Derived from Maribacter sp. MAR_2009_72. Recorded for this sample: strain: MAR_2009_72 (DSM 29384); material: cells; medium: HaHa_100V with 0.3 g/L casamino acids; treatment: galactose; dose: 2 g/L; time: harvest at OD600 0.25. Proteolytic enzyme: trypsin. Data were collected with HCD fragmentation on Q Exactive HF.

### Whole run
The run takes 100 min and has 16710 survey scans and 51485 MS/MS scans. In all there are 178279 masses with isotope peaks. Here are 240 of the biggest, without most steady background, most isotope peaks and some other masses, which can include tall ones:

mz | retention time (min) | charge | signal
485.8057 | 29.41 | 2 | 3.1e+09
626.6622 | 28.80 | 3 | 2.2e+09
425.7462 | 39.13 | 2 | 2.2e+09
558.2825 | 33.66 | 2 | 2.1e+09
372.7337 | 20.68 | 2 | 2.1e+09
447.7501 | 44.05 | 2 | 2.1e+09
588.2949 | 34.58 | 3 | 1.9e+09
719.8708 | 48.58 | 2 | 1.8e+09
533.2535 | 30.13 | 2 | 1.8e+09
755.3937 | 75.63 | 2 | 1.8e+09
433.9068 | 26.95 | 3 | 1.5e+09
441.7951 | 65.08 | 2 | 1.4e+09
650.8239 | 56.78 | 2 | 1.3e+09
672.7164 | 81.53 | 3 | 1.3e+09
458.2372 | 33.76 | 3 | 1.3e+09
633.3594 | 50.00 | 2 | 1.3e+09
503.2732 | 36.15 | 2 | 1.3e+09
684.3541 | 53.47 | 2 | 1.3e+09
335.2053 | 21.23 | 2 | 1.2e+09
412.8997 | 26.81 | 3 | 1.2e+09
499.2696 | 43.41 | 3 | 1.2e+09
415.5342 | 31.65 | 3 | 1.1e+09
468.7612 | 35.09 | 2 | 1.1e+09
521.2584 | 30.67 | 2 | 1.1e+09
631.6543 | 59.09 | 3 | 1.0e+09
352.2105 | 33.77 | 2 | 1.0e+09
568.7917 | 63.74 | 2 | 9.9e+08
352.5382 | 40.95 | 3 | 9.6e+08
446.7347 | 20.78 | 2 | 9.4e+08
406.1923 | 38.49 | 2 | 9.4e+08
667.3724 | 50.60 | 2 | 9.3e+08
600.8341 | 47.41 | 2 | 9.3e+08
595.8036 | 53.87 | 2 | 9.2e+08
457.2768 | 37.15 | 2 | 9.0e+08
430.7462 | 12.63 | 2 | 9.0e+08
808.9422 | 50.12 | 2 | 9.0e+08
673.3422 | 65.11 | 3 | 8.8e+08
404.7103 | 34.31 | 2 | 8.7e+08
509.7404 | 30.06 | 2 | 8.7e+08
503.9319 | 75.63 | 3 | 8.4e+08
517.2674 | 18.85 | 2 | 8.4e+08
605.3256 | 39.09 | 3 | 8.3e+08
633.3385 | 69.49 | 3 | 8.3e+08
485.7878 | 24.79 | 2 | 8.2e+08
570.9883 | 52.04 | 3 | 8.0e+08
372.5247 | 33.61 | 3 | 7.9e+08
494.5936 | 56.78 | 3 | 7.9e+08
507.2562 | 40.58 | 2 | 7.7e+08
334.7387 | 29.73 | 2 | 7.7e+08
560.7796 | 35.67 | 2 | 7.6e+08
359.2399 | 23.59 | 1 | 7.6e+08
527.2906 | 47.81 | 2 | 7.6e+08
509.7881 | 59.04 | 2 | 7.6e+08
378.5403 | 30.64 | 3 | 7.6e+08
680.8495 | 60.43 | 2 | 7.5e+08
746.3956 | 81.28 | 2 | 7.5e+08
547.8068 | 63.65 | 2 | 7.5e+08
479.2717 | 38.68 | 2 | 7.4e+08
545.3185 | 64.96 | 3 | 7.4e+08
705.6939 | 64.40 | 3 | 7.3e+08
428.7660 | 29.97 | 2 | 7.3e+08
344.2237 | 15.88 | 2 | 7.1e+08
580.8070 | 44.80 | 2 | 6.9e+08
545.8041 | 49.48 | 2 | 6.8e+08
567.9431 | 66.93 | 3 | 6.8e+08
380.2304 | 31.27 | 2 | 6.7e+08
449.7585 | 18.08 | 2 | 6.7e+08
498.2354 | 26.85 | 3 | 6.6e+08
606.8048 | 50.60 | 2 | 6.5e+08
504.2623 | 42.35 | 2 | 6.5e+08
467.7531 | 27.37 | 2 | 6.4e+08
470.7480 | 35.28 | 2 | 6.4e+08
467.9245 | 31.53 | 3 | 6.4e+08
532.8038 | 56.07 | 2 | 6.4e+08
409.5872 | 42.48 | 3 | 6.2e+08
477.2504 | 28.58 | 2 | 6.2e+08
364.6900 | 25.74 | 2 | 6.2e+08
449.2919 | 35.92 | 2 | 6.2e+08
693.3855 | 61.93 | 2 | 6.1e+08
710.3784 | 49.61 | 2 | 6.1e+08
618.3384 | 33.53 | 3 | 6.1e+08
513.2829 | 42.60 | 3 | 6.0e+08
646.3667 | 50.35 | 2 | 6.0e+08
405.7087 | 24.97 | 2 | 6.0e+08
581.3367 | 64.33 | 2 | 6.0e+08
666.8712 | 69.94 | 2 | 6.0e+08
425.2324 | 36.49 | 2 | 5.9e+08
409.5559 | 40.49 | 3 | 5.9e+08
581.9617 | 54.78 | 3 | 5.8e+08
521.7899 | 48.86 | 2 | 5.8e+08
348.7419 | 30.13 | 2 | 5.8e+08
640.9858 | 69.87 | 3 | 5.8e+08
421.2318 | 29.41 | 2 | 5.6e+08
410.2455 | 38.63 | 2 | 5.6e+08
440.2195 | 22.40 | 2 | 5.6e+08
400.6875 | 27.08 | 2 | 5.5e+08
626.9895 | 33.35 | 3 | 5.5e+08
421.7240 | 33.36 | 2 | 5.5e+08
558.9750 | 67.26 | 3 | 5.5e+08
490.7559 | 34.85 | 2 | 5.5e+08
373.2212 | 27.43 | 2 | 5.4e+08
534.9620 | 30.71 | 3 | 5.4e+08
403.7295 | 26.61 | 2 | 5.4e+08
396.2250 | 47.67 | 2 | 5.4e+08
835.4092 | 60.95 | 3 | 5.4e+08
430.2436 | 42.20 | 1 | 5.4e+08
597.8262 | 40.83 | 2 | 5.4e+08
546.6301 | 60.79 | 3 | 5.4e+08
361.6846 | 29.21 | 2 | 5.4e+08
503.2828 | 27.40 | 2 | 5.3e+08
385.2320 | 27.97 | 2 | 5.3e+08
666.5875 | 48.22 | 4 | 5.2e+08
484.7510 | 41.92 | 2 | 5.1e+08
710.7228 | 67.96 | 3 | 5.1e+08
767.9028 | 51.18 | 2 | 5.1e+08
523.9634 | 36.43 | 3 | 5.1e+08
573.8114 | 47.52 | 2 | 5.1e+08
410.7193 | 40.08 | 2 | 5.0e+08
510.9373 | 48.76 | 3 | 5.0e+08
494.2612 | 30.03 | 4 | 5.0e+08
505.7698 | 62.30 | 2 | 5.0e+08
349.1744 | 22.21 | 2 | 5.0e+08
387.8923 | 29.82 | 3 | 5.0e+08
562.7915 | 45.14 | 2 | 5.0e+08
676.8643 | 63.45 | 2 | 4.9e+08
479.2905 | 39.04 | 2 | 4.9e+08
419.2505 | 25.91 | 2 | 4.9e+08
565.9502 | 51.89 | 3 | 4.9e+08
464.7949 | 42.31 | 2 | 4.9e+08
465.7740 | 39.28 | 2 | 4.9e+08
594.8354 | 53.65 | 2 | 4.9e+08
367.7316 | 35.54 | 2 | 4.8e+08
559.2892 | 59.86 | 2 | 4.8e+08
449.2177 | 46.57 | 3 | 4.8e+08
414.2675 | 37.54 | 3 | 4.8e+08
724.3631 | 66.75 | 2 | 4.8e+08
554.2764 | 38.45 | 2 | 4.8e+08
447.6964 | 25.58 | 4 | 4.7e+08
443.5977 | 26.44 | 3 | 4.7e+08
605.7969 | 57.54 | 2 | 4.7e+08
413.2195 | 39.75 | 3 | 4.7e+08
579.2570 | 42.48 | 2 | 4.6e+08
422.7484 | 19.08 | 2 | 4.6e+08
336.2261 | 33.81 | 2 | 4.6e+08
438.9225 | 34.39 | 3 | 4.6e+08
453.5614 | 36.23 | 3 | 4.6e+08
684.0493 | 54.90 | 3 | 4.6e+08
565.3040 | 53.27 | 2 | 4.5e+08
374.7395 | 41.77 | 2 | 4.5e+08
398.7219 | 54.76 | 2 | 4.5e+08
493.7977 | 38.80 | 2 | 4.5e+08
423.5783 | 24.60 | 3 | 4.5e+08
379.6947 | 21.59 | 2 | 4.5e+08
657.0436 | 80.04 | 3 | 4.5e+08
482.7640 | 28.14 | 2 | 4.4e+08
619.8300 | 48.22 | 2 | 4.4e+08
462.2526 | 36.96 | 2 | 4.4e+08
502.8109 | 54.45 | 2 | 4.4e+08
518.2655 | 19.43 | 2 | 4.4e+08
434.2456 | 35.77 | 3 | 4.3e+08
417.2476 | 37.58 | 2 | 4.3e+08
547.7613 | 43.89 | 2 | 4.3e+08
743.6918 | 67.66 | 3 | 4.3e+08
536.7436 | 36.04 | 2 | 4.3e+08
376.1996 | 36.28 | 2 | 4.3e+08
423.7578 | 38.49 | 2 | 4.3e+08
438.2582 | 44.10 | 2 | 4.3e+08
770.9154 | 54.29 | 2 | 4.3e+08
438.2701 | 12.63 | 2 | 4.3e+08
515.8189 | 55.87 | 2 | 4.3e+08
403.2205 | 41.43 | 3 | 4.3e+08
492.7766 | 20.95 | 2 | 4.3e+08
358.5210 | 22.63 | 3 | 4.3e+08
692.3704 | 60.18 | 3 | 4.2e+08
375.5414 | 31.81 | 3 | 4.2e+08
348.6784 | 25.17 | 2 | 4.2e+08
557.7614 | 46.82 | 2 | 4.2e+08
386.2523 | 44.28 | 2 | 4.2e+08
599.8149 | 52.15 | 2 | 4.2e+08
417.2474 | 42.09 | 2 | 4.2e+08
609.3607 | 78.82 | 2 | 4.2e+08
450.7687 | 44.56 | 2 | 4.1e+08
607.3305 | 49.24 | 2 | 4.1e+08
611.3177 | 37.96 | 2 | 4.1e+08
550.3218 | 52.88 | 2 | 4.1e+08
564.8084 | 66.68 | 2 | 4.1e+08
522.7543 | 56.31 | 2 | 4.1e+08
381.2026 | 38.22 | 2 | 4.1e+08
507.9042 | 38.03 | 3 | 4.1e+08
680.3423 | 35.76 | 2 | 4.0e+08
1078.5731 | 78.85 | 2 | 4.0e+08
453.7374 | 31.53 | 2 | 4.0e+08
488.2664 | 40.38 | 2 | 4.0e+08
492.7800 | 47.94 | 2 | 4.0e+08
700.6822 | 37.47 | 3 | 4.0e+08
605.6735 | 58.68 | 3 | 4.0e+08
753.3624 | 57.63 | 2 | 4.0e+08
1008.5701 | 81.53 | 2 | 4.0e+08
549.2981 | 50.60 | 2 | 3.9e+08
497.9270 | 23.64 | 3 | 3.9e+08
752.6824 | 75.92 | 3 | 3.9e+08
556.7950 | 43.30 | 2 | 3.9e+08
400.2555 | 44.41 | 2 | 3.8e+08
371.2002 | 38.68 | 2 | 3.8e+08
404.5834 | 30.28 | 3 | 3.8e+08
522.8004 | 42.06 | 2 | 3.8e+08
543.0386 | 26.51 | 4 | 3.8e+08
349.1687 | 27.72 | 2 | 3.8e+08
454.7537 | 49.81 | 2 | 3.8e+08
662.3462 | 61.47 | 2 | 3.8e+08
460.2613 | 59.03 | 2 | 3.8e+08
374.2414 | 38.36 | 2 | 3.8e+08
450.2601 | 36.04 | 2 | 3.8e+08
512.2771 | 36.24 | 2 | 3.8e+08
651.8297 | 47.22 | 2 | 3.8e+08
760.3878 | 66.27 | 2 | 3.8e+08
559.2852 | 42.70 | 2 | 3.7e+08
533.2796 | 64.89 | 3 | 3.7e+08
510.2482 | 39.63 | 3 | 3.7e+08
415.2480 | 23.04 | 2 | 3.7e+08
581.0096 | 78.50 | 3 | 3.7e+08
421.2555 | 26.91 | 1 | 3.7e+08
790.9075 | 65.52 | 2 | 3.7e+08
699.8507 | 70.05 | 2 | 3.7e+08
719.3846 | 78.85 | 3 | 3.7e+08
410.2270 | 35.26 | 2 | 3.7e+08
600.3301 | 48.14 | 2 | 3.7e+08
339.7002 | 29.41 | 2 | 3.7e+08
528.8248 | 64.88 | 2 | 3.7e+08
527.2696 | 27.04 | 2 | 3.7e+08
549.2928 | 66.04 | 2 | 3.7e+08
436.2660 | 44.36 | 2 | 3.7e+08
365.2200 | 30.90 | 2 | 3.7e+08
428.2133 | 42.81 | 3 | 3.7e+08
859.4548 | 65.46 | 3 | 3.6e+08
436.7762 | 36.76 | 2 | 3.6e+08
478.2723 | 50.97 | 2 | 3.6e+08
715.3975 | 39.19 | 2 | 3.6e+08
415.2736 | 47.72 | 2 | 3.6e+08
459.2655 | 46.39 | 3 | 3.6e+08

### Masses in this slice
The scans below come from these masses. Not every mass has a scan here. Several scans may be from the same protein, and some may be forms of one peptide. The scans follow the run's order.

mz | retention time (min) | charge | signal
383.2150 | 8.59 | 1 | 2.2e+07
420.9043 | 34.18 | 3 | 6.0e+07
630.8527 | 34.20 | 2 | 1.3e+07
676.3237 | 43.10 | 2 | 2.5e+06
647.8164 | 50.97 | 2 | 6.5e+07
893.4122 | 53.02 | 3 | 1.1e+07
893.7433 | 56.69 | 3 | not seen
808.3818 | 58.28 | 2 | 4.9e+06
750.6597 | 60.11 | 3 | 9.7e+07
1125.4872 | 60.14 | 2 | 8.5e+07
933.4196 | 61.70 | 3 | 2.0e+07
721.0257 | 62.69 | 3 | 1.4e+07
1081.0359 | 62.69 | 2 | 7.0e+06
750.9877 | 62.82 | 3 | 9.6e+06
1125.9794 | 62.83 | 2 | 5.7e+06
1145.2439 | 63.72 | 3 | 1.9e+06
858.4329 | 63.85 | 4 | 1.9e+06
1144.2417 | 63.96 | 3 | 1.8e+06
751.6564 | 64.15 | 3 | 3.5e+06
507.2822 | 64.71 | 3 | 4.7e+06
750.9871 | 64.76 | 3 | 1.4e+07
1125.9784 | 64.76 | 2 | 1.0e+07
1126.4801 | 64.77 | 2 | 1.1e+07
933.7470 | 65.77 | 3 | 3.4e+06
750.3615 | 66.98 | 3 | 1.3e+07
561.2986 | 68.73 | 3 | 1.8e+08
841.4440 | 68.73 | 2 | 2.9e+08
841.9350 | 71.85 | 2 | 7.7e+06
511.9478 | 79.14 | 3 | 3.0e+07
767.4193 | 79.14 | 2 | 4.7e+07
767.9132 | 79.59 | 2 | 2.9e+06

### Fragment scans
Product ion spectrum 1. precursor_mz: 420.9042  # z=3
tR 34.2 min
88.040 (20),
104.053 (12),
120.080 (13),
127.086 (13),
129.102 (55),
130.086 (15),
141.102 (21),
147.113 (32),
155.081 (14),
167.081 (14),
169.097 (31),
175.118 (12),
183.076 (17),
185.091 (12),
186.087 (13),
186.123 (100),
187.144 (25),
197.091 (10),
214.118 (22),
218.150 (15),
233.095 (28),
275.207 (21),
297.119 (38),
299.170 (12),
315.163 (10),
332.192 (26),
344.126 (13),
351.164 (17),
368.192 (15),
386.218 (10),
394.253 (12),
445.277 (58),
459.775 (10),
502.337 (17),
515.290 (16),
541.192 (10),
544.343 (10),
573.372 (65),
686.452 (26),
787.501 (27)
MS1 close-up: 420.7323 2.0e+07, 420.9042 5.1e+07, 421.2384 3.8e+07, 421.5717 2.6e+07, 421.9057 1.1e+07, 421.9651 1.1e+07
Ranked matches: {"NVEMTIANIKK": "secure"}
Labelled peaks:
ion	m/z
imm(M)	104.053
y1-H2O	129.102
y1-NH3	130.086
y1	147.113
internal-AN	186.087
a2	186.123
b2-NH3	197.091
b2	214.118
internal-MT	233.095
y2	275.207
internal-IAN	299.170
a3	315.163
y7++	394.253
y8++	459.775
y4	502.337
y9-H2O++	515.290
y5	573.372
y6	686.452
y7	787.501

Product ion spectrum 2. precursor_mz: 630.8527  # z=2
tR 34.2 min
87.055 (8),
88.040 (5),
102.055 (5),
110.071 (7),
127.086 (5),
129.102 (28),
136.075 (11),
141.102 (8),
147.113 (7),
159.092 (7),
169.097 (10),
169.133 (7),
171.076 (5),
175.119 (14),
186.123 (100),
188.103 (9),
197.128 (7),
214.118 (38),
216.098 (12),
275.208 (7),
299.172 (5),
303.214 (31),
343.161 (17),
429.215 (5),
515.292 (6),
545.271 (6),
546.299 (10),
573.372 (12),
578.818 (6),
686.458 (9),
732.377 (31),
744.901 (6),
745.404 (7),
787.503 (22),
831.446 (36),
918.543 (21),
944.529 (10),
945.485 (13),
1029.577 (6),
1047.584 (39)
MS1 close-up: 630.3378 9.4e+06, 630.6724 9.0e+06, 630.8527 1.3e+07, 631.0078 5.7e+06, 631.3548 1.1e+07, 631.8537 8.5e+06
The same neutral mass as scan 1, at another charge and at about the same time. The peaks in common include that scan's b2, y1, y2, y5, y6 and y7.
Ranked matches: {"NVEMTIANIKK": "secure"}
Labelled peaks:
ion	m/z
a1	87.055
imm(E)	102.055
y1-H2O	129.102
y1	147.113
a2	186.123
b2	214.118
y2	275.208
internal-IAN	299.172
b3	343.161
y9-H2O++	515.292
y5	573.372
y6	686.458
y7	787.503
y8	918.543
y9-H2O	1029.577
y9	1047.584

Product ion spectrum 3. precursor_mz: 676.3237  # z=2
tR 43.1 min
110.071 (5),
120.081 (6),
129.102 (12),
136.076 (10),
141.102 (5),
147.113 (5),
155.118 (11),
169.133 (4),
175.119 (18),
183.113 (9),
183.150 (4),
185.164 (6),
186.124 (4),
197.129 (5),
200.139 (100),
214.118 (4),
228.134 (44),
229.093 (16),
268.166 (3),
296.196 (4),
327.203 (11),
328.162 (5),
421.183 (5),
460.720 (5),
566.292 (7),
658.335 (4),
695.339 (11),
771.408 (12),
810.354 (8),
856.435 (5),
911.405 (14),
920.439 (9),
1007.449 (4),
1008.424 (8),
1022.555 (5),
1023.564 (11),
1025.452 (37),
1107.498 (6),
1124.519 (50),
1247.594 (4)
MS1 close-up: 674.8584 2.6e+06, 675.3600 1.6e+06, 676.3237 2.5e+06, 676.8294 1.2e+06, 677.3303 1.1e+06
Ranked matches: {"NIVNTDEYIDR": "probable"}
Labelled peaks:
ion	m/z
imm(Y)	136.076
y1	175.119
internal-VN-CO	186.124
a2	200.139
internal-VN	214.118
b2	228.134
b3	327.203
y4	566.292
y5	695.339
y6	810.354
y7	911.405
y8-H2O	1007.449
y8-NH3	1008.424
y8	1025.452
y9-NH3	1107.498
y9	1124.519

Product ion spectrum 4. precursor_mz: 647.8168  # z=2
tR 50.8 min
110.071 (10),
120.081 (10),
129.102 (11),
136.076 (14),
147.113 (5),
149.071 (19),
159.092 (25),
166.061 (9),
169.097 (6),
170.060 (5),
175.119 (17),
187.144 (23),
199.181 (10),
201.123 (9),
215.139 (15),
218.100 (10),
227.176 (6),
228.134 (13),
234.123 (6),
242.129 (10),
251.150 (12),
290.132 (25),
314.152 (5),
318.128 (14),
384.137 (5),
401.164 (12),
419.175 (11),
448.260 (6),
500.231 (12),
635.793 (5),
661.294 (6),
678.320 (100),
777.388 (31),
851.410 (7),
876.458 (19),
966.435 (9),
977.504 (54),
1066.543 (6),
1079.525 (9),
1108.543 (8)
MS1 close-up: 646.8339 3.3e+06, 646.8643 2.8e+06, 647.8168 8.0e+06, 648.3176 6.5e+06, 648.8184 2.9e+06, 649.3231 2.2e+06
Ranked matches: {"WMTVVPGGYER": "secure"}
Labelled peaks:
ion	m/z
imm(Y)	136.076
imm(W)	159.092
y1	175.119
internal-TV	201.123
a2	290.132
b2	318.128
b3-H2O	401.164
b3	419.175
b4-H2O	500.231
y6-NH3	661.294
y6	678.320
y7	777.388
y8	876.458
y9	977.504
y10	1108.543

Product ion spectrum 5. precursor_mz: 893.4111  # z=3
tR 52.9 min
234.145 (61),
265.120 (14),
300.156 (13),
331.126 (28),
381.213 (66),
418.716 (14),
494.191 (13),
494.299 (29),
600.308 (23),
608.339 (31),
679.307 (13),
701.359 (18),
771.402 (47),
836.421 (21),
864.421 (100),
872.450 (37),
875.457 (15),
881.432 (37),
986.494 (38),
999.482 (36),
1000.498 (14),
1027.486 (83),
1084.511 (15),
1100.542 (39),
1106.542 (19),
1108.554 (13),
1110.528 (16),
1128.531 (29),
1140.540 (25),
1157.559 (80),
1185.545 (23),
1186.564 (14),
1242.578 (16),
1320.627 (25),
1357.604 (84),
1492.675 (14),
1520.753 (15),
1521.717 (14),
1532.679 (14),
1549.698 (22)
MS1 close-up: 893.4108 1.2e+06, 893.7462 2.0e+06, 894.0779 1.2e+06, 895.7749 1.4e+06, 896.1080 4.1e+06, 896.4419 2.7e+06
Ranked matches: {"LASRGDTYYTGGDYGNNTYNLFSK at M+1": "secure"}
Labelled peaks:
ion	m/z
y2	234.145
internal-TY	265.120
internal-TGGD	331.126
y3	381.213
y4	494.299
b6	600.308
y5	608.339
b13++	679.307
b7	701.359
y6	771.402
a8	836.421
b8	864.421
y7	872.450
y8	986.494
b9	1027.486
y9	1100.542
b10-H2O	1110.528
b10	1128.531
y10-NH3	1140.540
y10	1157.559
b11	1185.545
b12	1242.578
y11	1320.627
b13	1357.604
y13	1492.675
y14-NH3	1532.679
y14	1549.698

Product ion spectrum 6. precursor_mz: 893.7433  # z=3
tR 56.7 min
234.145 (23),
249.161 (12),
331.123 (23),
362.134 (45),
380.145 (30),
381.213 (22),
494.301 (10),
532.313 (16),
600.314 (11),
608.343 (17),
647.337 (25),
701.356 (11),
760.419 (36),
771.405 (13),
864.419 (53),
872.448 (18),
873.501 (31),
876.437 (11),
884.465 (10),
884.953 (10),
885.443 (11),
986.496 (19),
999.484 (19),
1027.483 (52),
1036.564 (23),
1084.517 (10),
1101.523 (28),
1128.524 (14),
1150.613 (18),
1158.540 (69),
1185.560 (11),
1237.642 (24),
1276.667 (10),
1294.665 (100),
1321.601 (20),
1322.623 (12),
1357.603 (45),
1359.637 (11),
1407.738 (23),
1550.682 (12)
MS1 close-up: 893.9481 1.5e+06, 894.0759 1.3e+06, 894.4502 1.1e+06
Ranked matches: {"LASRGDTYYTGGDYGN[Deamidated]NTYNLFSK at M+1": "probable", "LASRGDTYYTGGDYGNN[Deamidated]TYNLFSK at M+1": "outside chance"}
Labelled peaks, taking the likeliest candidate:
ion	m/z
y2	234.145
internal-N[Deamidated]NT	331.123
internal-DTY-H2O	362.134
internal-DTY	380.145
y3	381.213
y4	494.301
b6	600.314
y5	608.343
b7	701.356
y6	771.405
b8	864.419
y7	872.448
y8	986.496
a9	999.484
b9	1027.483
y9	1101.523
b10	1128.524
y10	1158.540
b11	1185.560
y11	1321.601
b13	1357.603
y14	1550.682

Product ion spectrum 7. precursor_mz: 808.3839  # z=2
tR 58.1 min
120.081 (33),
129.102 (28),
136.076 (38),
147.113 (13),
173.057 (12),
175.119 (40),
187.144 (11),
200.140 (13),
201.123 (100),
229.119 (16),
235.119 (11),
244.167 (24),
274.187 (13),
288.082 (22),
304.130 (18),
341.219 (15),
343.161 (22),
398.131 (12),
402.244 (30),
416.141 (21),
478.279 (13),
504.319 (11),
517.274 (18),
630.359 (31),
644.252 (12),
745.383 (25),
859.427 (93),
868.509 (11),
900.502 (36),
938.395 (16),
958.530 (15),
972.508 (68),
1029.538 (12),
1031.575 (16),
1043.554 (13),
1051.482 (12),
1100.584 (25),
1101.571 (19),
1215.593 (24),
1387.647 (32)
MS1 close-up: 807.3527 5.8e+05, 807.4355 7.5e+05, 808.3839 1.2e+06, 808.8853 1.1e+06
Ranked matches: {"DIN[Deamidated]GDGAINDLDQVR": "favoured"}
Labelled peaks:
ion	m/z
internal-N[Deamidated]G	173.057
y1	175.119
a2	201.123
b2	229.119
y2	274.187
internal-N[Deamidated]GD	288.082
internal-IND	343.161
y3	402.244
y4	517.274
y5	630.359
b7	644.252
y6	745.383
y7	859.427
y8	972.508
y9	1043.554
y11	1215.593
y13	1387.647

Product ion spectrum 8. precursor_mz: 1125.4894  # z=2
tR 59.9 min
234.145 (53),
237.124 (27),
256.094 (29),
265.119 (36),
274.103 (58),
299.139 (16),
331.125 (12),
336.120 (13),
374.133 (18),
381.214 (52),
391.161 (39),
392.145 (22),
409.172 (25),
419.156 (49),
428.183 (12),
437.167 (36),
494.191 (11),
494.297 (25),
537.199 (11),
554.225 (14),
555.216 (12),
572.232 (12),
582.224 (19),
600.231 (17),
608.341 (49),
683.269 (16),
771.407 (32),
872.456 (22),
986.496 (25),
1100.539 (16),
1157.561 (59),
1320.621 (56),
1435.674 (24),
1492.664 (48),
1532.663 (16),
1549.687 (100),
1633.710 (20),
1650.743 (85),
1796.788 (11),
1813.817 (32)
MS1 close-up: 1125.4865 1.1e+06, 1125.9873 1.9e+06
Ranked matches: {"GDTYYTGGDYGNNTYNLFSK": "secure"}
Labelled peaks:
ion	m/z
y2	234.145
internal-TY-CO	237.124
b3-H2O	256.094
internal-TY	265.119
b3	274.103
internal-TGGD	331.125
internal-GDY	336.120
y3	381.214
a4	409.172
b4-H2O	419.156
internal-TYY	428.183
b4	437.167
y4	494.297
a5	572.232
b5-H2O	582.224
b5	600.231
y5	608.341
b6-H2O	683.269
y6	771.407
y7	872.456
y8	986.496
y9	1100.539
y10	1157.561
y11	1320.621
y13	1492.664
y14-NH3	1532.663
y14	1549.687
y15-NH3	1633.710
y15	1650.743
y16-NH3	1796.788
y16	1813.817

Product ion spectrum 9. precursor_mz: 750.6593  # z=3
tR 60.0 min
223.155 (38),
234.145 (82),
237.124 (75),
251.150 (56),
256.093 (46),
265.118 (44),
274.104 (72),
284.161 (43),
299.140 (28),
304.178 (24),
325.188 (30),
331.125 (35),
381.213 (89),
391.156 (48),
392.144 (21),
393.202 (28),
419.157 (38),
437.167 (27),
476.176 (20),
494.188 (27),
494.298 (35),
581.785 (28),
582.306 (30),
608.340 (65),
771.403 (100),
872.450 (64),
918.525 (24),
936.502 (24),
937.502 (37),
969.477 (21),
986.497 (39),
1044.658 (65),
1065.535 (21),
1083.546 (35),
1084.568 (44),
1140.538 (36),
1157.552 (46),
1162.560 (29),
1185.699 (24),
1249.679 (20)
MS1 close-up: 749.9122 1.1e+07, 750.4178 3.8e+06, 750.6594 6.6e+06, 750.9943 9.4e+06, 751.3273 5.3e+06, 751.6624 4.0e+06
The same neutral mass as scan 8, in a different charge state and at about the same time. The peaks in common include scan 8's y2, y3, y4, y5, y6, y7, y8 and y10.
Ranked matches: {"GDTYYTGGDYGNNTYNLFSK": "secure"}
Labelled peaks:
ion	m/z
y2	234.145
internal-TY-CO	237.124
b3-H2O	256.093
internal-TY	265.118
b3	274.104
internal-TGGD	331.125
y3	381.213
b4-H2O	419.157
b4	437.167
y4	494.298
y5	608.340
y6	771.403
y7	872.450
y8-NH3	969.477
y8	986.497
y10-NH3	1140.538
y10	1157.552

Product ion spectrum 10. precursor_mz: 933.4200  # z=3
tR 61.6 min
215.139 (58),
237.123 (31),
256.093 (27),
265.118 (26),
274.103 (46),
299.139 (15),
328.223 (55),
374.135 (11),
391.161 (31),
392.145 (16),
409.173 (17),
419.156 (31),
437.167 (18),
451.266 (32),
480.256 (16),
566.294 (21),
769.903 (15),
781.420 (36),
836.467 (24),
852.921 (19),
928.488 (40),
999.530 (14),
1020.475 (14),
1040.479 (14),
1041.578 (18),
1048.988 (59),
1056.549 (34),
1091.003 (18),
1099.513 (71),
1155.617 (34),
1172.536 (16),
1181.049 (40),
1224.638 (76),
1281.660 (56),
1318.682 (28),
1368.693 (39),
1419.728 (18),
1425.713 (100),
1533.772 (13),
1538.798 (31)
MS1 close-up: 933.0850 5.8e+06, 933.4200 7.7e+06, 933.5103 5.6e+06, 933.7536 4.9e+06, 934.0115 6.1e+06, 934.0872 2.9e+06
Ranked matches: {"GDTYYTGGDYGNNTYNLFSKDYLR at M+1": "uncertain", "GDTYYTGGDYGNNTYNLFSKDYIR at M+1": "uncertain"}
Mass alone cannot separate the I and L versions.
Labelled peaks, taking the likeliest candidate:
ion	m/z
internal-TY-CO	237.123
b3-H2O	256.093
internal-TY	265.118
b3	274.103
a4	409.173
b4-H2O	419.156
b4	437.167
y3	451.266
y4	566.294
y6	781.420
y14++	852.921
y7	928.488
y17++	1020.475
y18-NH3++	1040.479
y8	1041.578
y18++	1048.988
y19-NH3++	1091.003
y19++	1099.513
y9	1155.617
y20-NH3++	1172.536
y20++	1181.049
y10	1318.682
y11	1419.728
y12	1533.772

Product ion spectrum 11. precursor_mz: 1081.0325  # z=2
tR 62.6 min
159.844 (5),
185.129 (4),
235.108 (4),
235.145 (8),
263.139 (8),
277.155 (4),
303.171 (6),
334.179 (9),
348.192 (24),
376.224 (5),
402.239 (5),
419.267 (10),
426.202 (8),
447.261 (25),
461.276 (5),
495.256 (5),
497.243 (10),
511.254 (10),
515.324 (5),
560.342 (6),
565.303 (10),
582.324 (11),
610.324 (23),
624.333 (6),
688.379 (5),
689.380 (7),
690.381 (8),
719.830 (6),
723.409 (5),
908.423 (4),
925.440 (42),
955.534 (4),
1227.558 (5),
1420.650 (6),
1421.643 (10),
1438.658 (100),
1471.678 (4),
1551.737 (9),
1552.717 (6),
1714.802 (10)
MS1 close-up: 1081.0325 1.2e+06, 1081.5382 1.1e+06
Ranked matches: {"LAYVYIPNTSNPGFESFNK": "probable"}
Labelled peaks:
ion	m/z
b2	185.129
internal-AY	235.108
internal-YV-CO	235.145
internal-YV	263.139
internal-YI	277.155
internal-AYV	334.179
b3	348.192
internal-VYI	376.224
a4	419.267
internal-YVY	426.202
b4	447.261
y4	495.256
a5	582.324
b5	610.324
y13++	719.830
b6	723.409
y8-NH3	908.423
y8	925.440
y11	1227.558
y13-H2O	1420.650
y13-NH3	1421.643
y13	1438.658
y14	1551.737
y15	1714.802

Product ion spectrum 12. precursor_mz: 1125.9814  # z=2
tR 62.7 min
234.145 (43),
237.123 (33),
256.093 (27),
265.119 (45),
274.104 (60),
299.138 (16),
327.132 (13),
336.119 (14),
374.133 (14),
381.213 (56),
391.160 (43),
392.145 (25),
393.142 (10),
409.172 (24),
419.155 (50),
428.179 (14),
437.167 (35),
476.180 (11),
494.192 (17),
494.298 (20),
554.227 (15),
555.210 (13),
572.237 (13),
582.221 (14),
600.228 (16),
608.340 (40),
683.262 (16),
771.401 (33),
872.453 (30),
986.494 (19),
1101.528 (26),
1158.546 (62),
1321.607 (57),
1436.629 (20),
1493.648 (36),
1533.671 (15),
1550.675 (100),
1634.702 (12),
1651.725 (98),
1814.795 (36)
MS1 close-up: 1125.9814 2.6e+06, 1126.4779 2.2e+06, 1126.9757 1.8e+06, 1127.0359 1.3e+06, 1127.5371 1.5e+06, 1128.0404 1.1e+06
Relative to scan 8, the neutral mass is about 0.98 Da heavier. Shared peaks include scan 8's b5, y2, y3, y4, y5, y6, y7 and y8. Moved by the same mass: that scan's y9 to 1101.528, y10 to 1158.546, y11 to 1321.607, y13 to 1493.648, y14 to 1550.675.
Ranked matches: {"GDTYYTGGDYGN[Deamidated]NTYNLFSK": "probable"}
Labelled peaks:
ion	m/z
y2	234.145
internal-TY-CO	237.123
b3-H2O	256.093
internal-TY	265.119
b3	274.104
internal-YY-CO	299.138
internal-YY	327.132
internal-GDY	336.119
y3	381.213
internal-GGDY	393.142
a4	409.172
b4-H2O	419.155
internal-TYY	428.179
b4	437.167
internal-N[Deamidated]NTY	494.192
y4	494.298
a5	572.237
b5-H2O	582.221
b5	600.228
y5	608.340
b6-H2O	683.262
y6	771.401
y7	872.453
y8	986.494
y9	1101.528
y10	1158.546
y11	1321.607
y12	1436.629
y13	1493.648
y14	1550.675
y15-NH3	1634.702
y15	1651.725
y16	1814.795

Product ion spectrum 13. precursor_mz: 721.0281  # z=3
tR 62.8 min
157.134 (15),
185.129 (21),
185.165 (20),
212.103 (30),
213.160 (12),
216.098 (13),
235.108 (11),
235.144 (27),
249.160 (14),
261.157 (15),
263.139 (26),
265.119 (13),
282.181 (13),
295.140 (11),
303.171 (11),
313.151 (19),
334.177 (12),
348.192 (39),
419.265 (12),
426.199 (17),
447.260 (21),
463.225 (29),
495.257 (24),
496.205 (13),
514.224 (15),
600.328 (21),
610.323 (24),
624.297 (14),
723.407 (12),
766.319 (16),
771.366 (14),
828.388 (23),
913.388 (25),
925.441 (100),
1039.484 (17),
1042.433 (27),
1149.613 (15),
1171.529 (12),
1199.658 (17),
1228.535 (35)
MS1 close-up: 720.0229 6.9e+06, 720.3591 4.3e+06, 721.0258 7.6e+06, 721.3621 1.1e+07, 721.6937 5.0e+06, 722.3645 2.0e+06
The same neutral mass as scan 11, in a different charge state and at about the same time. Recurring here: scan 11's b2, b3, b4, b5, b6, y4 and y8.
Ranked matches: {"LAYVYIPNTSNPGFESFNK": "secure"}
Labelled peaks:
ion	m/z
a2	157.134
b2	185.129
internal-PN	212.103
internal-NT	216.098
internal-AY	235.108
internal-YV-CO	235.144
y2	261.157
internal-YV	263.139
internal-PNT-H2O	295.140
internal-PNT	313.151
internal-AYV	334.177
b3	348.192
a4	419.265
internal-YVY	426.199
b4	447.260
y8++	463.225
y4	495.257
internal-PNTSN	514.224
b5	610.323
y5	624.297
b6	723.407
y6	771.366
y7	828.388
y8	925.441
y9	1039.484

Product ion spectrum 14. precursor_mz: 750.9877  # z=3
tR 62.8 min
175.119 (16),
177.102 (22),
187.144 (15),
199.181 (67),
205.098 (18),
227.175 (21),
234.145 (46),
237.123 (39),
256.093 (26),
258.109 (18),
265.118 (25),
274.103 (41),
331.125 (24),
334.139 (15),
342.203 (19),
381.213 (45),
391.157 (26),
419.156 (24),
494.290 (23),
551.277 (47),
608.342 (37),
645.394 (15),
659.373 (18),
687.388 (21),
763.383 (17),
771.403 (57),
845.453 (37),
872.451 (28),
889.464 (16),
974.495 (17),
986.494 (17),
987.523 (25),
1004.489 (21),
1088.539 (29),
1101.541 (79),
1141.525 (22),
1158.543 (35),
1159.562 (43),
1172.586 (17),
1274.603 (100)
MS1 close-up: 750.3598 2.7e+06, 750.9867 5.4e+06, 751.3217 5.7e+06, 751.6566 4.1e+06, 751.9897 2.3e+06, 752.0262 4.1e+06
Same neutral mass as scan 12, at another charge and at about the same time. The peaks in common include that scan's b3, y2, y3, y5, y6, y7, y8 and y10.
Ranked matches: {"GDTYYTGGDYGN[Deamidated]NTYNLFSK": "probable", "GDTYYTGGDYGNN[Deamidated]TYNLFSK": "outside chance"}
Positional isomers that this scan does not fully resolve.
Labelled peaks, taking the likeliest candidate:
ion	m/z
y2	234.145
b3-H2O	256.093
b3	274.103
internal-N[Deamidated]NT	331.125
y3	381.213
b4-H2O	419.156
y5	608.342
y6	771.403
y7	872.451
y8	986.494
y10-NH3	1141.525
y10	1158.543

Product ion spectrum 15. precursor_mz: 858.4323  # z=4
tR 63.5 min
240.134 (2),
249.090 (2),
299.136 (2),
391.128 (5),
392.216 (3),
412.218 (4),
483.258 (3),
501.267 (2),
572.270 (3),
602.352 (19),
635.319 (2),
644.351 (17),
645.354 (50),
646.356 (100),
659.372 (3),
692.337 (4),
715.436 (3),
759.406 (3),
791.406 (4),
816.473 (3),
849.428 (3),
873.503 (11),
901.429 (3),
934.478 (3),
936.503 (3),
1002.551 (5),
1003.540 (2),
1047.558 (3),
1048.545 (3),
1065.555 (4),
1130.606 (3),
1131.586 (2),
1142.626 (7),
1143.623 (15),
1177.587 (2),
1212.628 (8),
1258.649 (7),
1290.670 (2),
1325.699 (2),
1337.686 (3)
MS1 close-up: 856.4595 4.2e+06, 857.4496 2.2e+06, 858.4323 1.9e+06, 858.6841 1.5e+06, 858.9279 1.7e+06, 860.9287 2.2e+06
Ranked matches: no confident match

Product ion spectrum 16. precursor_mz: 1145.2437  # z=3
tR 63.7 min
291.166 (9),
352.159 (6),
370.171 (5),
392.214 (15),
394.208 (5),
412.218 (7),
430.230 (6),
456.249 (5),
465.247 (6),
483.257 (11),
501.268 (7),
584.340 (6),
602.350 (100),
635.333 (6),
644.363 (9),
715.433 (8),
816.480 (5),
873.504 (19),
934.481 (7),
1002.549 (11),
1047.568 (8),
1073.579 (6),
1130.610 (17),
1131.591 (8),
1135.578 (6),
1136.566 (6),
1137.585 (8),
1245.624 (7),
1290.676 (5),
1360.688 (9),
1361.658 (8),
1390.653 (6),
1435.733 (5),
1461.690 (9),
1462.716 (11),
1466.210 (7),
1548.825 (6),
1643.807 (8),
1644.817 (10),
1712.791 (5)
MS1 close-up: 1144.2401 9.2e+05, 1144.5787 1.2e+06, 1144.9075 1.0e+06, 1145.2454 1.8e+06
Ranked matches: {"GSITAAPTTPGHM[Oxidation]LVITASYTDDGGEGTIPLTGSK at M+1": "probable"}
Labelled peaks:
ion	m/z
y3	291.166
y4	392.214
b5-H2O	412.218
b5	430.230
internal-PLTGS	456.249
b6-H2O	483.257
b6	501.268
y6-H2O	584.340
y6	602.350
y7	715.433
y8	816.480
y9	873.504
y10	1002.549
b34++	1643.807
y33++	1644.817

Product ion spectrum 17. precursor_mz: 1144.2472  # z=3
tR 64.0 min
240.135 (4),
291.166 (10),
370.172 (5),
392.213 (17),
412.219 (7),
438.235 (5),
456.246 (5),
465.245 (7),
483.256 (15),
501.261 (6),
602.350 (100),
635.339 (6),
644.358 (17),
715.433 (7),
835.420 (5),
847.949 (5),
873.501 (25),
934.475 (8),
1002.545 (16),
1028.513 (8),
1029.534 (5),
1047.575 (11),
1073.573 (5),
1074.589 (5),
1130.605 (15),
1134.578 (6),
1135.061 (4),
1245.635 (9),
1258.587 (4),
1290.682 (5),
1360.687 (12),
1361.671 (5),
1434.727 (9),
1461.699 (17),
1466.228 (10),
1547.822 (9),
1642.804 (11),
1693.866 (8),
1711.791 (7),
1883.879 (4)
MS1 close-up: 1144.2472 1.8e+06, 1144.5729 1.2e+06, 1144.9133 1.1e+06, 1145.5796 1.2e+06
Ranked matches: {"GSITAAPTTPGHMLVITASYTDDGGE[Methyl]GTIPLTGSK": "outside chance"}
Labelled peaks:
ion	m/z
b3-H2O	240.135
y3	291.166
y4	392.213
b5-H2O	412.219
internal-PLTGS	456.246
b6-H2O	483.256
b6	501.261
y6	602.350
y7	715.433
y9	873.501
y11	1073.573
y12	1130.605
y13	1245.635
b15	1434.727
y15	1461.699
b16	1547.822
b34++	1642.804
y17	1711.791
y19	1883.879

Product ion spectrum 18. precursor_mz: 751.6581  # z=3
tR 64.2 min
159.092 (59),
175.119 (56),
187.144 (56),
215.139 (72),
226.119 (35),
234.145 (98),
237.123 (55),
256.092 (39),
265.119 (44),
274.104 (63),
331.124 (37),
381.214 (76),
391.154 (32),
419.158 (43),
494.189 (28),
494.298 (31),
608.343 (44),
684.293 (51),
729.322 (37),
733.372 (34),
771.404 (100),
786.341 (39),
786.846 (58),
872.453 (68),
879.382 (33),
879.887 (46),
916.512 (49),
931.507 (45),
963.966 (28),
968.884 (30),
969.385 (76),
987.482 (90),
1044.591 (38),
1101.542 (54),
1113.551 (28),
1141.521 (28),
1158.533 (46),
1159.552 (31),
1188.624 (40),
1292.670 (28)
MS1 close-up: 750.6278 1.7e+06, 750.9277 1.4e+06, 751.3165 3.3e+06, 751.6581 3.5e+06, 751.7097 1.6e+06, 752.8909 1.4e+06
Ranked matches: {"GDTYYTGGDYGNN[Deamidated]TYNLFSK at M+2": "probable"}
Labelled peaks:
ion	m/z
y2	234.145
internal-TY-CO	237.123
b3-H2O	256.092
internal-TY	265.119
b3	274.104
internal-NN[Deamidated]T	331.124
y3	381.214
b4-H2O	419.158
internal-NN[Deamidated]TY	494.189
y4	494.298
y5	608.343
y6	771.404
y7	872.453
y8	987.482
y10-NH3	1141.521

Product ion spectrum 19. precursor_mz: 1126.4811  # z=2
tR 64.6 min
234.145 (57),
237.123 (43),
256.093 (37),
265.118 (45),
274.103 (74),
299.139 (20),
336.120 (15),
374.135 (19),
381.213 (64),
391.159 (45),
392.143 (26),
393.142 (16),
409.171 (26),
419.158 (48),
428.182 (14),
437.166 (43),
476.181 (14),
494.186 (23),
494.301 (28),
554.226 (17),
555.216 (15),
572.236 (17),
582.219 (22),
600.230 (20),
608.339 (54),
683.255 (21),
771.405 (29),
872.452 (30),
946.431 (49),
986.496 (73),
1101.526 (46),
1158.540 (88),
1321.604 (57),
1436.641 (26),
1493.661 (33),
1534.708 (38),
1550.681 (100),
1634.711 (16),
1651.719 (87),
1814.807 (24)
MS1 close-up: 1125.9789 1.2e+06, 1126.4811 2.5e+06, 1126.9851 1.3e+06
Ranked matches: {"GDTYYTGGDYGN[Deamidated]NTYNLFSK at M+1": "probable"}
Labelled peaks:
ion	m/z
y2	234.145
internal-TY-CO	237.123
b3-H2O	256.093
internal-TY	265.118
b3	274.103
internal-GDY	336.120
y3	381.213
internal-GGDY	393.142
a4	409.171
b4-H2O	419.158
internal-TYY	428.182
b4	437.166
internal-N[Deamidated]NTY	494.186
y4	494.301
a5	572.236
b5-H2O	582.219
b5	600.230
y5	608.339
y6	771.405
y7	872.452
y8	986.496
y9	1101.526
y10	1158.540
y11	1321.604
y12	1436.641
y13	1493.661
y14	1550.681
y15-NH3	1634.711
y15	1651.719
y16	1814.807

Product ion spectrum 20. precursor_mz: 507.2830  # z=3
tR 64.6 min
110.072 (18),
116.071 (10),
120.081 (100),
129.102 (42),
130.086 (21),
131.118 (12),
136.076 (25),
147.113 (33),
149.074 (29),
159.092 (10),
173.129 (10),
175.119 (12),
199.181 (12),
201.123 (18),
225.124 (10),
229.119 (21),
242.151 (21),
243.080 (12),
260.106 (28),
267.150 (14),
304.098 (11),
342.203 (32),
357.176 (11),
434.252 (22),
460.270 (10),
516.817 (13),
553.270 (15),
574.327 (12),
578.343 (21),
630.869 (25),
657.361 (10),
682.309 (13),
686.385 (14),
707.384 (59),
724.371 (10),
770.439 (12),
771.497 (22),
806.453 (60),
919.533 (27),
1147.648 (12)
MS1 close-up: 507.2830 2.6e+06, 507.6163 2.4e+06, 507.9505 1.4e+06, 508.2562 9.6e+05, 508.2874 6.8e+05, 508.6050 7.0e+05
Ranked matches: {"MQLDLLVEQFRK": "secure"}
Labelled peaks:
ion	m/z
imm(F)	120.081
y1-H2O	129.102
y1-NH3	130.086
y1	147.113
internal-LD-CO	201.123
internal-LD	229.119
internal-QL	242.151
b2-NH3	243.080
b2	260.106
internal-LDL	342.203
internal-QLD	357.176
y7++	460.270
y8++	516.817
y9++	574.327
y4	578.343
y10++	630.869
y11-NH3++	686.385
y5	707.384
y6	806.453
y7	919.533
y9	1147.648

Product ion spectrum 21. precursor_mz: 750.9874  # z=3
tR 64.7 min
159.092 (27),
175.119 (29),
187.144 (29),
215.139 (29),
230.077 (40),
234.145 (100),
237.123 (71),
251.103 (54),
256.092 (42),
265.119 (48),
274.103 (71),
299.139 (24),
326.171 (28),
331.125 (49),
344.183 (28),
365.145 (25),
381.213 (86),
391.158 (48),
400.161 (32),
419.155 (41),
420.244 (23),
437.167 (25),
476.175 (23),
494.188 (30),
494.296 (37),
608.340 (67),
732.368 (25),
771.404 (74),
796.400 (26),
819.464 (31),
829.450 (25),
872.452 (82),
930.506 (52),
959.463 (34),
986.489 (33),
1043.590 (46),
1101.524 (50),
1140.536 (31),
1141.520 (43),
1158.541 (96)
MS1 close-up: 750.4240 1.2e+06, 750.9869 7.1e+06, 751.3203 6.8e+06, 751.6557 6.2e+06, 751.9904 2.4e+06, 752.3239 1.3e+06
The same precursor as scan 14, but 2 min later. The peaks in common include that scan's b3, y2, y3, y5, y6, y7, y8 and y10.
Ranked matches: {"GDTYYTGGDYGN[Deamidated]NTYNLFSK": "probable", "GDTYYTGGDYGNN[Deamidated]TYNLFSK": "outside chance"}
Positional isomers that this scan does not fully resolve.
Labelled peaks, taking the likeliest candidate:
ion	m/z
internal-N[Deamidated]N	230.077
y2	234.145
internal-TY-CO	237.123
b3-H2O	256.092
internal-TY	265.119
b3	274.103
internal-N[Deamidated]NT	331.125
y3	381.213
b4-H2O	419.155
b4	437.167
internal-N[Deamidated]NTY	494.188
y4	494.296
y5	608.340
y6	771.404
y7	872.452
y8	986.489
y9	1101.524
y10-H2O	1140.536
y10-NH3	1141.520
y10	1158.541

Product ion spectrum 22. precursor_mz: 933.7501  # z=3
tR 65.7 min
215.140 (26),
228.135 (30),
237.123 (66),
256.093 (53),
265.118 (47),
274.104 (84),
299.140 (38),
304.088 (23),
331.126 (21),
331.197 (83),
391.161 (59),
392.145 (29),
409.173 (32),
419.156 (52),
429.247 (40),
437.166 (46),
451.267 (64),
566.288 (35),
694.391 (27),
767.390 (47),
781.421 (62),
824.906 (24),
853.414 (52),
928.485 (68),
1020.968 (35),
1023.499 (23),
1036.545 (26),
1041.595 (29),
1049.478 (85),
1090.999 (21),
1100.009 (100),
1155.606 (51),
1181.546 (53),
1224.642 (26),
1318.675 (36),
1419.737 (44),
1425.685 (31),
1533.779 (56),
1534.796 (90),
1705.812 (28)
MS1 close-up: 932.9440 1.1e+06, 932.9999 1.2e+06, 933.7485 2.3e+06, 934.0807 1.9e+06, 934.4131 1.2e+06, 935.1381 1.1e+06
Ranked matches: {"GDTYYTGGDYGN[Deamidated]NTYNLFSKDYLR at M+1": "probable", "GDTYYTGGDYGNN[Deamidated]TYNLFSKDYLR at M+1": "outside chance"}
Labelled peaks, taking the likeliest candidate:
ion	m/z
internal-NL	228.135
internal-TY-CO	237.123
b3-H2O	256.093
internal-TY	265.118
b3	274.104
internal-N[Deamidated]NT	331.126
a4	409.173
b4-H2O	419.156
b4	437.166
y3	451.267
y4	566.288
y5	694.391
y12++	767.390
y6	781.421
y13++	824.906
y14++	853.414
y7	928.485
y17++	1020.968
y18++	1049.478
y19-H2O++	1090.999
y19++	1100.009
y9	1155.606
y20++	1181.546
y10	1318.675
y11	1419.737
y12	1533.779
y12 isotope	1534.796
y14	1705.812

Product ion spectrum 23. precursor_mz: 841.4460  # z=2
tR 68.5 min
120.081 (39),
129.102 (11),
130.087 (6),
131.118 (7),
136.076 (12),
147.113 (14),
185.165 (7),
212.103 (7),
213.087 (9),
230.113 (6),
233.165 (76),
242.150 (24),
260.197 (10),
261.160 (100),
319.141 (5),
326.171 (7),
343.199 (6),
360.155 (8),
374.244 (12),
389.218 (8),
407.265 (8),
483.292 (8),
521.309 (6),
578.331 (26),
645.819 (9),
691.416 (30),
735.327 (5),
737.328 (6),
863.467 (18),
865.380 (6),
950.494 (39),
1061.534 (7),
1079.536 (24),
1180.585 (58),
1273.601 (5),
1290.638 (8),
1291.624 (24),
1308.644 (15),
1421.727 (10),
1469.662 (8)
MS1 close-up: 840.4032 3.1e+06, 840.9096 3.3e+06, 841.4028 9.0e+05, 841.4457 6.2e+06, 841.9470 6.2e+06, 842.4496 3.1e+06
Ranked matches: {"LFIQTESGDIGNFLK": "secure"}
Labelled peaks:
ion	m/z
imm(F)	120.081
y1-H2O	129.102
y1-NH3	130.087
y1	147.113
internal-QT-H2O	212.103
internal-QT	230.113
a2	233.165
internal-IQ	242.150
y2	260.197
b2	261.160
internal-GNF	319.141
internal-IQT	343.199
b3	374.244
internal-FIQ	389.218
y3	407.265
y4	521.309
y5	578.331
y12-H2O++	645.819
y6	691.416
y8	863.467
y9	950.494
y10-H2O	1061.534
y10	1079.536
y11	1180.585
y12-H2O	1290.638
y12-NH3	1291.624
y12	1308.644
y13	1421.727

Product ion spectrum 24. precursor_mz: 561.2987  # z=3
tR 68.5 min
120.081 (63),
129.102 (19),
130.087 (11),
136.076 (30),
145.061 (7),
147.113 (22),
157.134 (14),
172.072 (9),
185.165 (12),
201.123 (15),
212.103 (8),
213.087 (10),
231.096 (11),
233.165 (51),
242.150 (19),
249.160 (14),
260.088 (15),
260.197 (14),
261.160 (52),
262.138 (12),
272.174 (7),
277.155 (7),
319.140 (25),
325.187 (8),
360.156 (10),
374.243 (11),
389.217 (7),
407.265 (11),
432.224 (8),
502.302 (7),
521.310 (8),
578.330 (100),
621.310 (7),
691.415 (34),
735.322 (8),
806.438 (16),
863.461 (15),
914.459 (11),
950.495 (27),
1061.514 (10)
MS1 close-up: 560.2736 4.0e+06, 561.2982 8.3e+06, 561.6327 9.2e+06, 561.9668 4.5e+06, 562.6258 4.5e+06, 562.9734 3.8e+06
The same neutral mass as scan 23, in a different charge state and at about the same time. Recurring here: scan 23's y1, y2, y3, y4, y5, y6, y8 and y9.
Ranked matches: {"LFIQTESGDIGNFLK": "secure"}
Labelled peaks:
ion	m/z
imm(F)	120.081
y1-H2O	129.102
y1-NH3	130.087
internal-SG	145.061
y1	147.113
internal-GN	172.072
internal-TE-H2O	213.087
internal-TE	231.096
a2	233.165
internal-IQ	242.150
internal-SGD	260.088
y2	260.197
b2	261.160
internal-GNF	319.140
b3	374.243
internal-FIQ	389.217
y3	407.265
internal-IGNF	432.224
b4	502.302
y4	521.310
y5	578.330
y6	691.415
y7	806.438
y8	863.461
y9	950.495

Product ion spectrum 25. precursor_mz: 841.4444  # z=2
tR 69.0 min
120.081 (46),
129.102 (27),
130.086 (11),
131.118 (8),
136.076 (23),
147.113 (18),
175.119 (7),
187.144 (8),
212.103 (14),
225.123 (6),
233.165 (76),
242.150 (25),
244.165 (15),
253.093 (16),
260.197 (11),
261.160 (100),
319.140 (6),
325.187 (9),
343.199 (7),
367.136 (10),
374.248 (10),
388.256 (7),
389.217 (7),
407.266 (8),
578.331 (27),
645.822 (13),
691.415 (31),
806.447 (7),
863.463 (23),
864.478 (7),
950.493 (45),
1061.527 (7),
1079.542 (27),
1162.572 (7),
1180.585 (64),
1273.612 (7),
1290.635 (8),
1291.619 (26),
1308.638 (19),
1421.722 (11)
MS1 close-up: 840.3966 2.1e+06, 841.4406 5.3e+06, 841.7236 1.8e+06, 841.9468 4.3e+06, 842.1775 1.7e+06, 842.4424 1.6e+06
Same neutral mass as scan 24, at another charge and at about the same time. The peaks in common include that scan's y1, y2, y3, y5, y6, y7, y8 and y9.
Ranked matches: {"LFIQTESGDIGNFLK": "secure"}
Labelled peaks:
ion	m/z
imm(F)	120.081
y1-H2O	129.102
y1-NH3	130.086
y1	147.113
a2	233.165
internal-IQ	242.150
y2	260.197
b2	261.160
internal-GNF	319.140
internal-IQT-H2O	325.187
internal-IQT	343.199
b3	374.248
internal-FIQ	389.217
y3	407.266
y5	578.331
y12-H2O++	645.822
y6	691.415
y7	806.447
y8	863.463
y9	950.493
y10-H2O	1061.527
y10	1079.542
y11-H2O	1162.572
y11	1180.585
y12-H2O	1290.635
y12-NH3	1291.619
y12	1308.638
y13	1421.722

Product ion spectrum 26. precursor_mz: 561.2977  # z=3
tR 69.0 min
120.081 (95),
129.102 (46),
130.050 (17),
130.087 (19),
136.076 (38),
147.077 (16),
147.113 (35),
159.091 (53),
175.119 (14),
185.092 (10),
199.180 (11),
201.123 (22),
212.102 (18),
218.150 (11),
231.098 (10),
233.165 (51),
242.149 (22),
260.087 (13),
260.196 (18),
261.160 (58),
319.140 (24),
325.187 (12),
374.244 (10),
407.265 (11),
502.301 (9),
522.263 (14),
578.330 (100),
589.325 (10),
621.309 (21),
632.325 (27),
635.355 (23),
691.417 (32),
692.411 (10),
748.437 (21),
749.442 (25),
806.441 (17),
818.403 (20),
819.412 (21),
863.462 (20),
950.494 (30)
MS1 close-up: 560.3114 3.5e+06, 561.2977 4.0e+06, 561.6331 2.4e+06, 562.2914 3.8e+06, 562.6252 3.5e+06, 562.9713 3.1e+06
Same neutral mass as scan 25, in a different charge state and at about the same time. The peaks in common include scan 25's y1, y2, y3, y5, y6, y7, y8 and y9.
Ranked matches: {"LFIQTESGDIGNFLK": "secure"}
Labelled peaks:
ion	m/z
imm(F)	120.081
y1-H2O	129.102
y1-NH3	130.087
y1	147.113
internal-TE	231.098
a2	233.165
internal-IQ	242.149
internal-SGD	260.087
y2	260.196
b2	261.160
internal-GNF	319.140
b3	374.244
y3	407.265
b4	502.301
y5	578.330
y6	691.417
y7	806.441
y8	863.462
y9	950.494

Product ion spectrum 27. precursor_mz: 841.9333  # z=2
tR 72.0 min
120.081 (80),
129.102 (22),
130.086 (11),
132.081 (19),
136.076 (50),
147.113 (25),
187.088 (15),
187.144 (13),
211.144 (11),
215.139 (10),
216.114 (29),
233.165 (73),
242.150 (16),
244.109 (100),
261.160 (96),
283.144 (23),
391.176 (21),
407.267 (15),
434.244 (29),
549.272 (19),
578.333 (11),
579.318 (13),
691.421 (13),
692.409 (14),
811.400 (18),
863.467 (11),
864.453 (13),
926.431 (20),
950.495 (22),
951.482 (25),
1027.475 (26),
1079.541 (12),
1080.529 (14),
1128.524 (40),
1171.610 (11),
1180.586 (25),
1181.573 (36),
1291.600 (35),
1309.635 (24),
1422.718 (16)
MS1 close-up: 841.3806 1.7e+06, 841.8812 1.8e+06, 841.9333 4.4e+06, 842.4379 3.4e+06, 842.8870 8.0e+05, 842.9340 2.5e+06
Relative to scan 23, the neutral mass is about 0.97 Da heavier. Shared peaks include that scan's b2, y1 and y3. Shifted by that mass: that scan's y5 to 579.318, y8 to 864.453, y9 to 951.482, y10 to 1080.529, y11 to 1181.573.
Ranked matches: {"LFIQTESGDIGN[Deamidated]FLK": "favoured", "LFIQ[Deamidated]TESGDIGNFLK": "outside chance"}
Positional isomers that this scan does not fully resolve.
Labelled peaks, taking the likeliest candidate:
ion	m/z
imm(F)	120.081
y1-H2O	129.102
y1-NH3	130.086
y1	147.113
a2	233.165
internal-IQ	242.150
b2	261.160
y3	407.267
y5	579.318
y6	692.409
y8	864.453
y9	951.482
y10	1080.529
y11	1181.573
y12	1309.635
y13	1422.718

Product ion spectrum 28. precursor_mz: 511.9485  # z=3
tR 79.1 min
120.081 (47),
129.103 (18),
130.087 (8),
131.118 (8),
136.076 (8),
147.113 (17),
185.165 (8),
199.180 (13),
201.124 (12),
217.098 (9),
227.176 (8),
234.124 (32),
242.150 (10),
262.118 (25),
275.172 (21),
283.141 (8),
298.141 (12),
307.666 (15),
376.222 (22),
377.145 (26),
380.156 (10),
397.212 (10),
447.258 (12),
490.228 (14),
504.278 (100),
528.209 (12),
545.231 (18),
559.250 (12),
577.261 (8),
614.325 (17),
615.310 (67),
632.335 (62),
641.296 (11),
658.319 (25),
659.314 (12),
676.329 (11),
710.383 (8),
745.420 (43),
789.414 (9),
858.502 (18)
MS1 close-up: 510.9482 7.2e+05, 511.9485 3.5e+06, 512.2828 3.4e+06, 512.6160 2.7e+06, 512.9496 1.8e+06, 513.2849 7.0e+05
Ranked matches: {"NFDLSVLLQGATGAK": "secure"}
Labelled peaks:
ion	m/z
imm(F)	120.081
y1-H2O	129.103
y1-NH3	130.087
y1	147.113
internal-LL-CO	199.180
y2-NH3	201.124
internal-LL	227.176
a2	234.124
internal-LQ	242.150
b2	262.118
y3	275.172
y7-H2O++	307.666
y4	376.222
b3	377.145
y5	447.258
b4	490.228
y6	504.278
b5-H2O	559.250
b5	577.261
y7-H2O	614.325
y7-NH3	615.310
y7	632.335
b6-H2O	658.319
b6	676.329
y8	745.420
b7	789.414
y9	858.502

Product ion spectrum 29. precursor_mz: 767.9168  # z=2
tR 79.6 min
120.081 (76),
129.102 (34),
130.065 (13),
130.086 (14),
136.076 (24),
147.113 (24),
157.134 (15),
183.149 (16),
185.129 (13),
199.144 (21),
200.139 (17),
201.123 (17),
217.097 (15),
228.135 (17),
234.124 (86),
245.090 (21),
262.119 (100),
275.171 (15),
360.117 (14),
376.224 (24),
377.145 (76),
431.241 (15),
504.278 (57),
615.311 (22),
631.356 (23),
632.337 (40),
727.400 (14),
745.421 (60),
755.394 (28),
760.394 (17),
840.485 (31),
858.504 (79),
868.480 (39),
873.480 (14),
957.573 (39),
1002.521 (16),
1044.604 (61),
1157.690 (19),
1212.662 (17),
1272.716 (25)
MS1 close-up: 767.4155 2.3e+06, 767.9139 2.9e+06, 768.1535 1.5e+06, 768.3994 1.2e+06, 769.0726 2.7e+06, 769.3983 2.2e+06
Ranked matches: {"NFDLSVLLQGATGAK at M+1": "secure"}
Labelled peaks:
ion	m/z
imm(F)	120.081
y1-H2O	129.102
y1-NH3	130.086
y1	147.113
y2-H2O	200.139
y2-NH3	201.123
a2	234.124
b2-NH3	245.090
b2	262.119
y3	275.171
b3-NH3	360.117
b3	377.145
y6	504.278
y7-NH3	615.311
y7	632.337
y8	745.421
y9	858.504
y10	957.573
y11	1044.604
y12	1157.690
y13	1272.716

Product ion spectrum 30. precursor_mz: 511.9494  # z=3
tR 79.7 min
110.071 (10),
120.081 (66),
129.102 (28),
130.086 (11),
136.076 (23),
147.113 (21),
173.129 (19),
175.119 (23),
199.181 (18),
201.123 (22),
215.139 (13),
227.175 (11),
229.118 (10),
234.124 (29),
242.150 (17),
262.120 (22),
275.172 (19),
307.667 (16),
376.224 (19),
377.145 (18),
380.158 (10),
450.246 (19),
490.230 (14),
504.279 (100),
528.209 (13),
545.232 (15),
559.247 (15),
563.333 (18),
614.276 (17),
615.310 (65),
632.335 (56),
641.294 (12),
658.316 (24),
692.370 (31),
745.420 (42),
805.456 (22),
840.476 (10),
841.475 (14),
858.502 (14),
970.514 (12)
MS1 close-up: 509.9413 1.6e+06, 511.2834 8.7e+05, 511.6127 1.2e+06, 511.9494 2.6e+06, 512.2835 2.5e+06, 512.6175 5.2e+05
The same precursor as scan 28. Shared peaks include scan 28's b4, y1, y3, y4, y6, y7, y8 and y9.
Ranked matches: {"NFDLSVLLQGATGAK": "secure"}
Labelled peaks:
ion	m/z
imm(F)	120.081
y1-H2O	129.102
y1-NH3	130.086
y1	147.113
internal-LL-CO	199.181
y2-NH3	201.123
internal-LL	227.175
internal-DL	229.118
a2	234.124
internal-LQ	242.150
b2	262.120
y3	275.172
y7-H2O++	307.667
y4	376.224
b3	377.145
b4	490.230
y6	504.279
b5-H2O	559.247
y7-NH3	615.310
y7	632.335
b6-H2O	658.316
y8	745.420
y9-NH3	841.475
y9	858.502

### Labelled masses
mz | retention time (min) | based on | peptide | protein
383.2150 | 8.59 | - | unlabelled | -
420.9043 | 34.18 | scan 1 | NVEMTIANIKK | -
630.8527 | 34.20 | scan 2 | NVEMTIANIKK | -
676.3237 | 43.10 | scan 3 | NIVNTDEYIDR | -
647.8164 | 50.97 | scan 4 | WMTVVPGGYER | -
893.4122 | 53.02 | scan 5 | LASRGDTYYTGGDYGNNTYNLFSK at M+1 | TonB-linked outer membrane protein, SusC/RagA family (A0A1H4LQY5)
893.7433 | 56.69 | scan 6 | LASRGDTYYTGGDYGN[Deamidated]NTYNLFSK at M+1 | TonB-linked outer membrane protein, SusC/RagA family (A0A1H4LQY5)
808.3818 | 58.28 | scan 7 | DIN[Deamidated]GDGAINDLDQVR (uncertain) | TonB-linked outer membrane protein, SusC/RagA family (A0A1H4LQY5), if the peptide is right
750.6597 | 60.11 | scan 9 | GDTYYTGGDYGNNTYNLFSK | TonB-linked outer membrane protein, SusC/RagA family (A0A1H4LQY5)
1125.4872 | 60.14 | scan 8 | GDTYYTGGDYGNNTYNLFSK | TonB-linked outer membrane protein, SusC/RagA family (A0A1H4LQY5)
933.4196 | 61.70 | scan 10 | GDTYYTGGDYGNNTYNLFSKDYLR at M+1 (I or L uncertain) | TonB-linked outer membrane protein, SusC/RagA family (A0A1H4LQY5)
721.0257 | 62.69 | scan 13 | LAYVYIPNTSNPGFESFNK | -
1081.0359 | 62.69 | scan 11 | LAYVYIPNTSNPGFESFNK | -
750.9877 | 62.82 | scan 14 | GDTYYTGGDYGN[Deamidated]NTYNLFSK (site uncertain) | TonB-linked outer membrane protein, SusC/RagA family (A0A1H4LQY5)
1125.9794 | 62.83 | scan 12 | GDTYYTGGDYGN[Deamidated]NTYNLFSK | TonB-linked outer membrane protein, SusC/RagA family (A0A1H4LQY5)
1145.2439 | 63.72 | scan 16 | GSITAAPTTPGHM[Oxidation]LVITASYTDDGGEGTIPLTGSK at M+1 | -
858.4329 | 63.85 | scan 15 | unlabelled | -
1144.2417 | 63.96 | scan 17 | GSITAAPTTPGHMLVITASYTDDGGE[Methyl]GTIPLTGSK (only a guess) | -
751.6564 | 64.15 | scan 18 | GDTYYTGGDYGNN[Deamidated]TYNLFSK at M+2 | TonB-linked outer membrane protein, SusC/RagA family (A0A1H4LQY5)
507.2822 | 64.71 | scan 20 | MQLDLLVEQFRK | -
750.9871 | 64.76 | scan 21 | GDTYYTGGDYGN[Deamidated]NTYNLFSK (site uncertain) | TonB-linked outer membrane protein, SusC/RagA family (A0A1H4LQY5)
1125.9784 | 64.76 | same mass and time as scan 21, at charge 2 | GDTYYTGGDYGN[Deamidated]NTYNLFSK (site uncertain) | TonB-linked outer membrane protein, SusC/RagA family (A0A1H4LQY5)
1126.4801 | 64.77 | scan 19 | GDTYYTGGDYGN[Deamidated]NTYNLFSK at M+1 | TonB-linked outer membrane protein, SusC/RagA family (A0A1H4LQY5)
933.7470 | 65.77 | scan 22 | GDTYYTGGDYGN[Deamidated]NTYNLFSKDYLR at M+1 | TonB-linked outer membrane protein, SusC/RagA family (A0A1H4LQY5)
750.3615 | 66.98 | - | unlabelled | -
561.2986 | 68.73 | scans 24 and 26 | LFIQTESGDIGNFLK | TonB-linked outer membrane protein, SusC/RagA family (A0A1H4LQY5)
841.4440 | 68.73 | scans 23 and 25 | LFIQTESGDIGNFLK | TonB-linked outer membrane protein, SusC/RagA family (A0A1H4LQY5)
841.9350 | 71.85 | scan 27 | LFIQTESGDIGN[Deamidated]FLK (site uncertain) | TonB-linked outer membrane protein, SusC/RagA family (A0A1H4LQY5)
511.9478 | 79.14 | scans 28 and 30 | NFDLSVLLQGATGAK | TonB-linked outer membrane protein, SusC/RagA family (A0A1H4LQY5)
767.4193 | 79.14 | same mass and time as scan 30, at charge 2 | NFDLSVLLQGATGAK | TonB-linked outer membrane protein, SusC/RagA family (A0A1H4LQY5)
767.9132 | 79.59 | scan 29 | NFDLSVLLQGATGAK at M+1 | TonB-linked outer membrane protein, SusC/RagA family (A0A1H4LQY5)

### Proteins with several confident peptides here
- Scans 5, 6, 8, 9, 10, 12, 14, 18, 19, 21, 22, 23, 24, 25, 26, 27, 28, 29 and 30: 5 peptides of TonB-linked outer membrane protein, SusC/RagA family (SAMN05192540_1382, A0A1H4LQY5, Maribacter dokdonensis). These scans cover residues 941-970 and 989-1016 of its 1083 residues. Scan 7 may belong here too.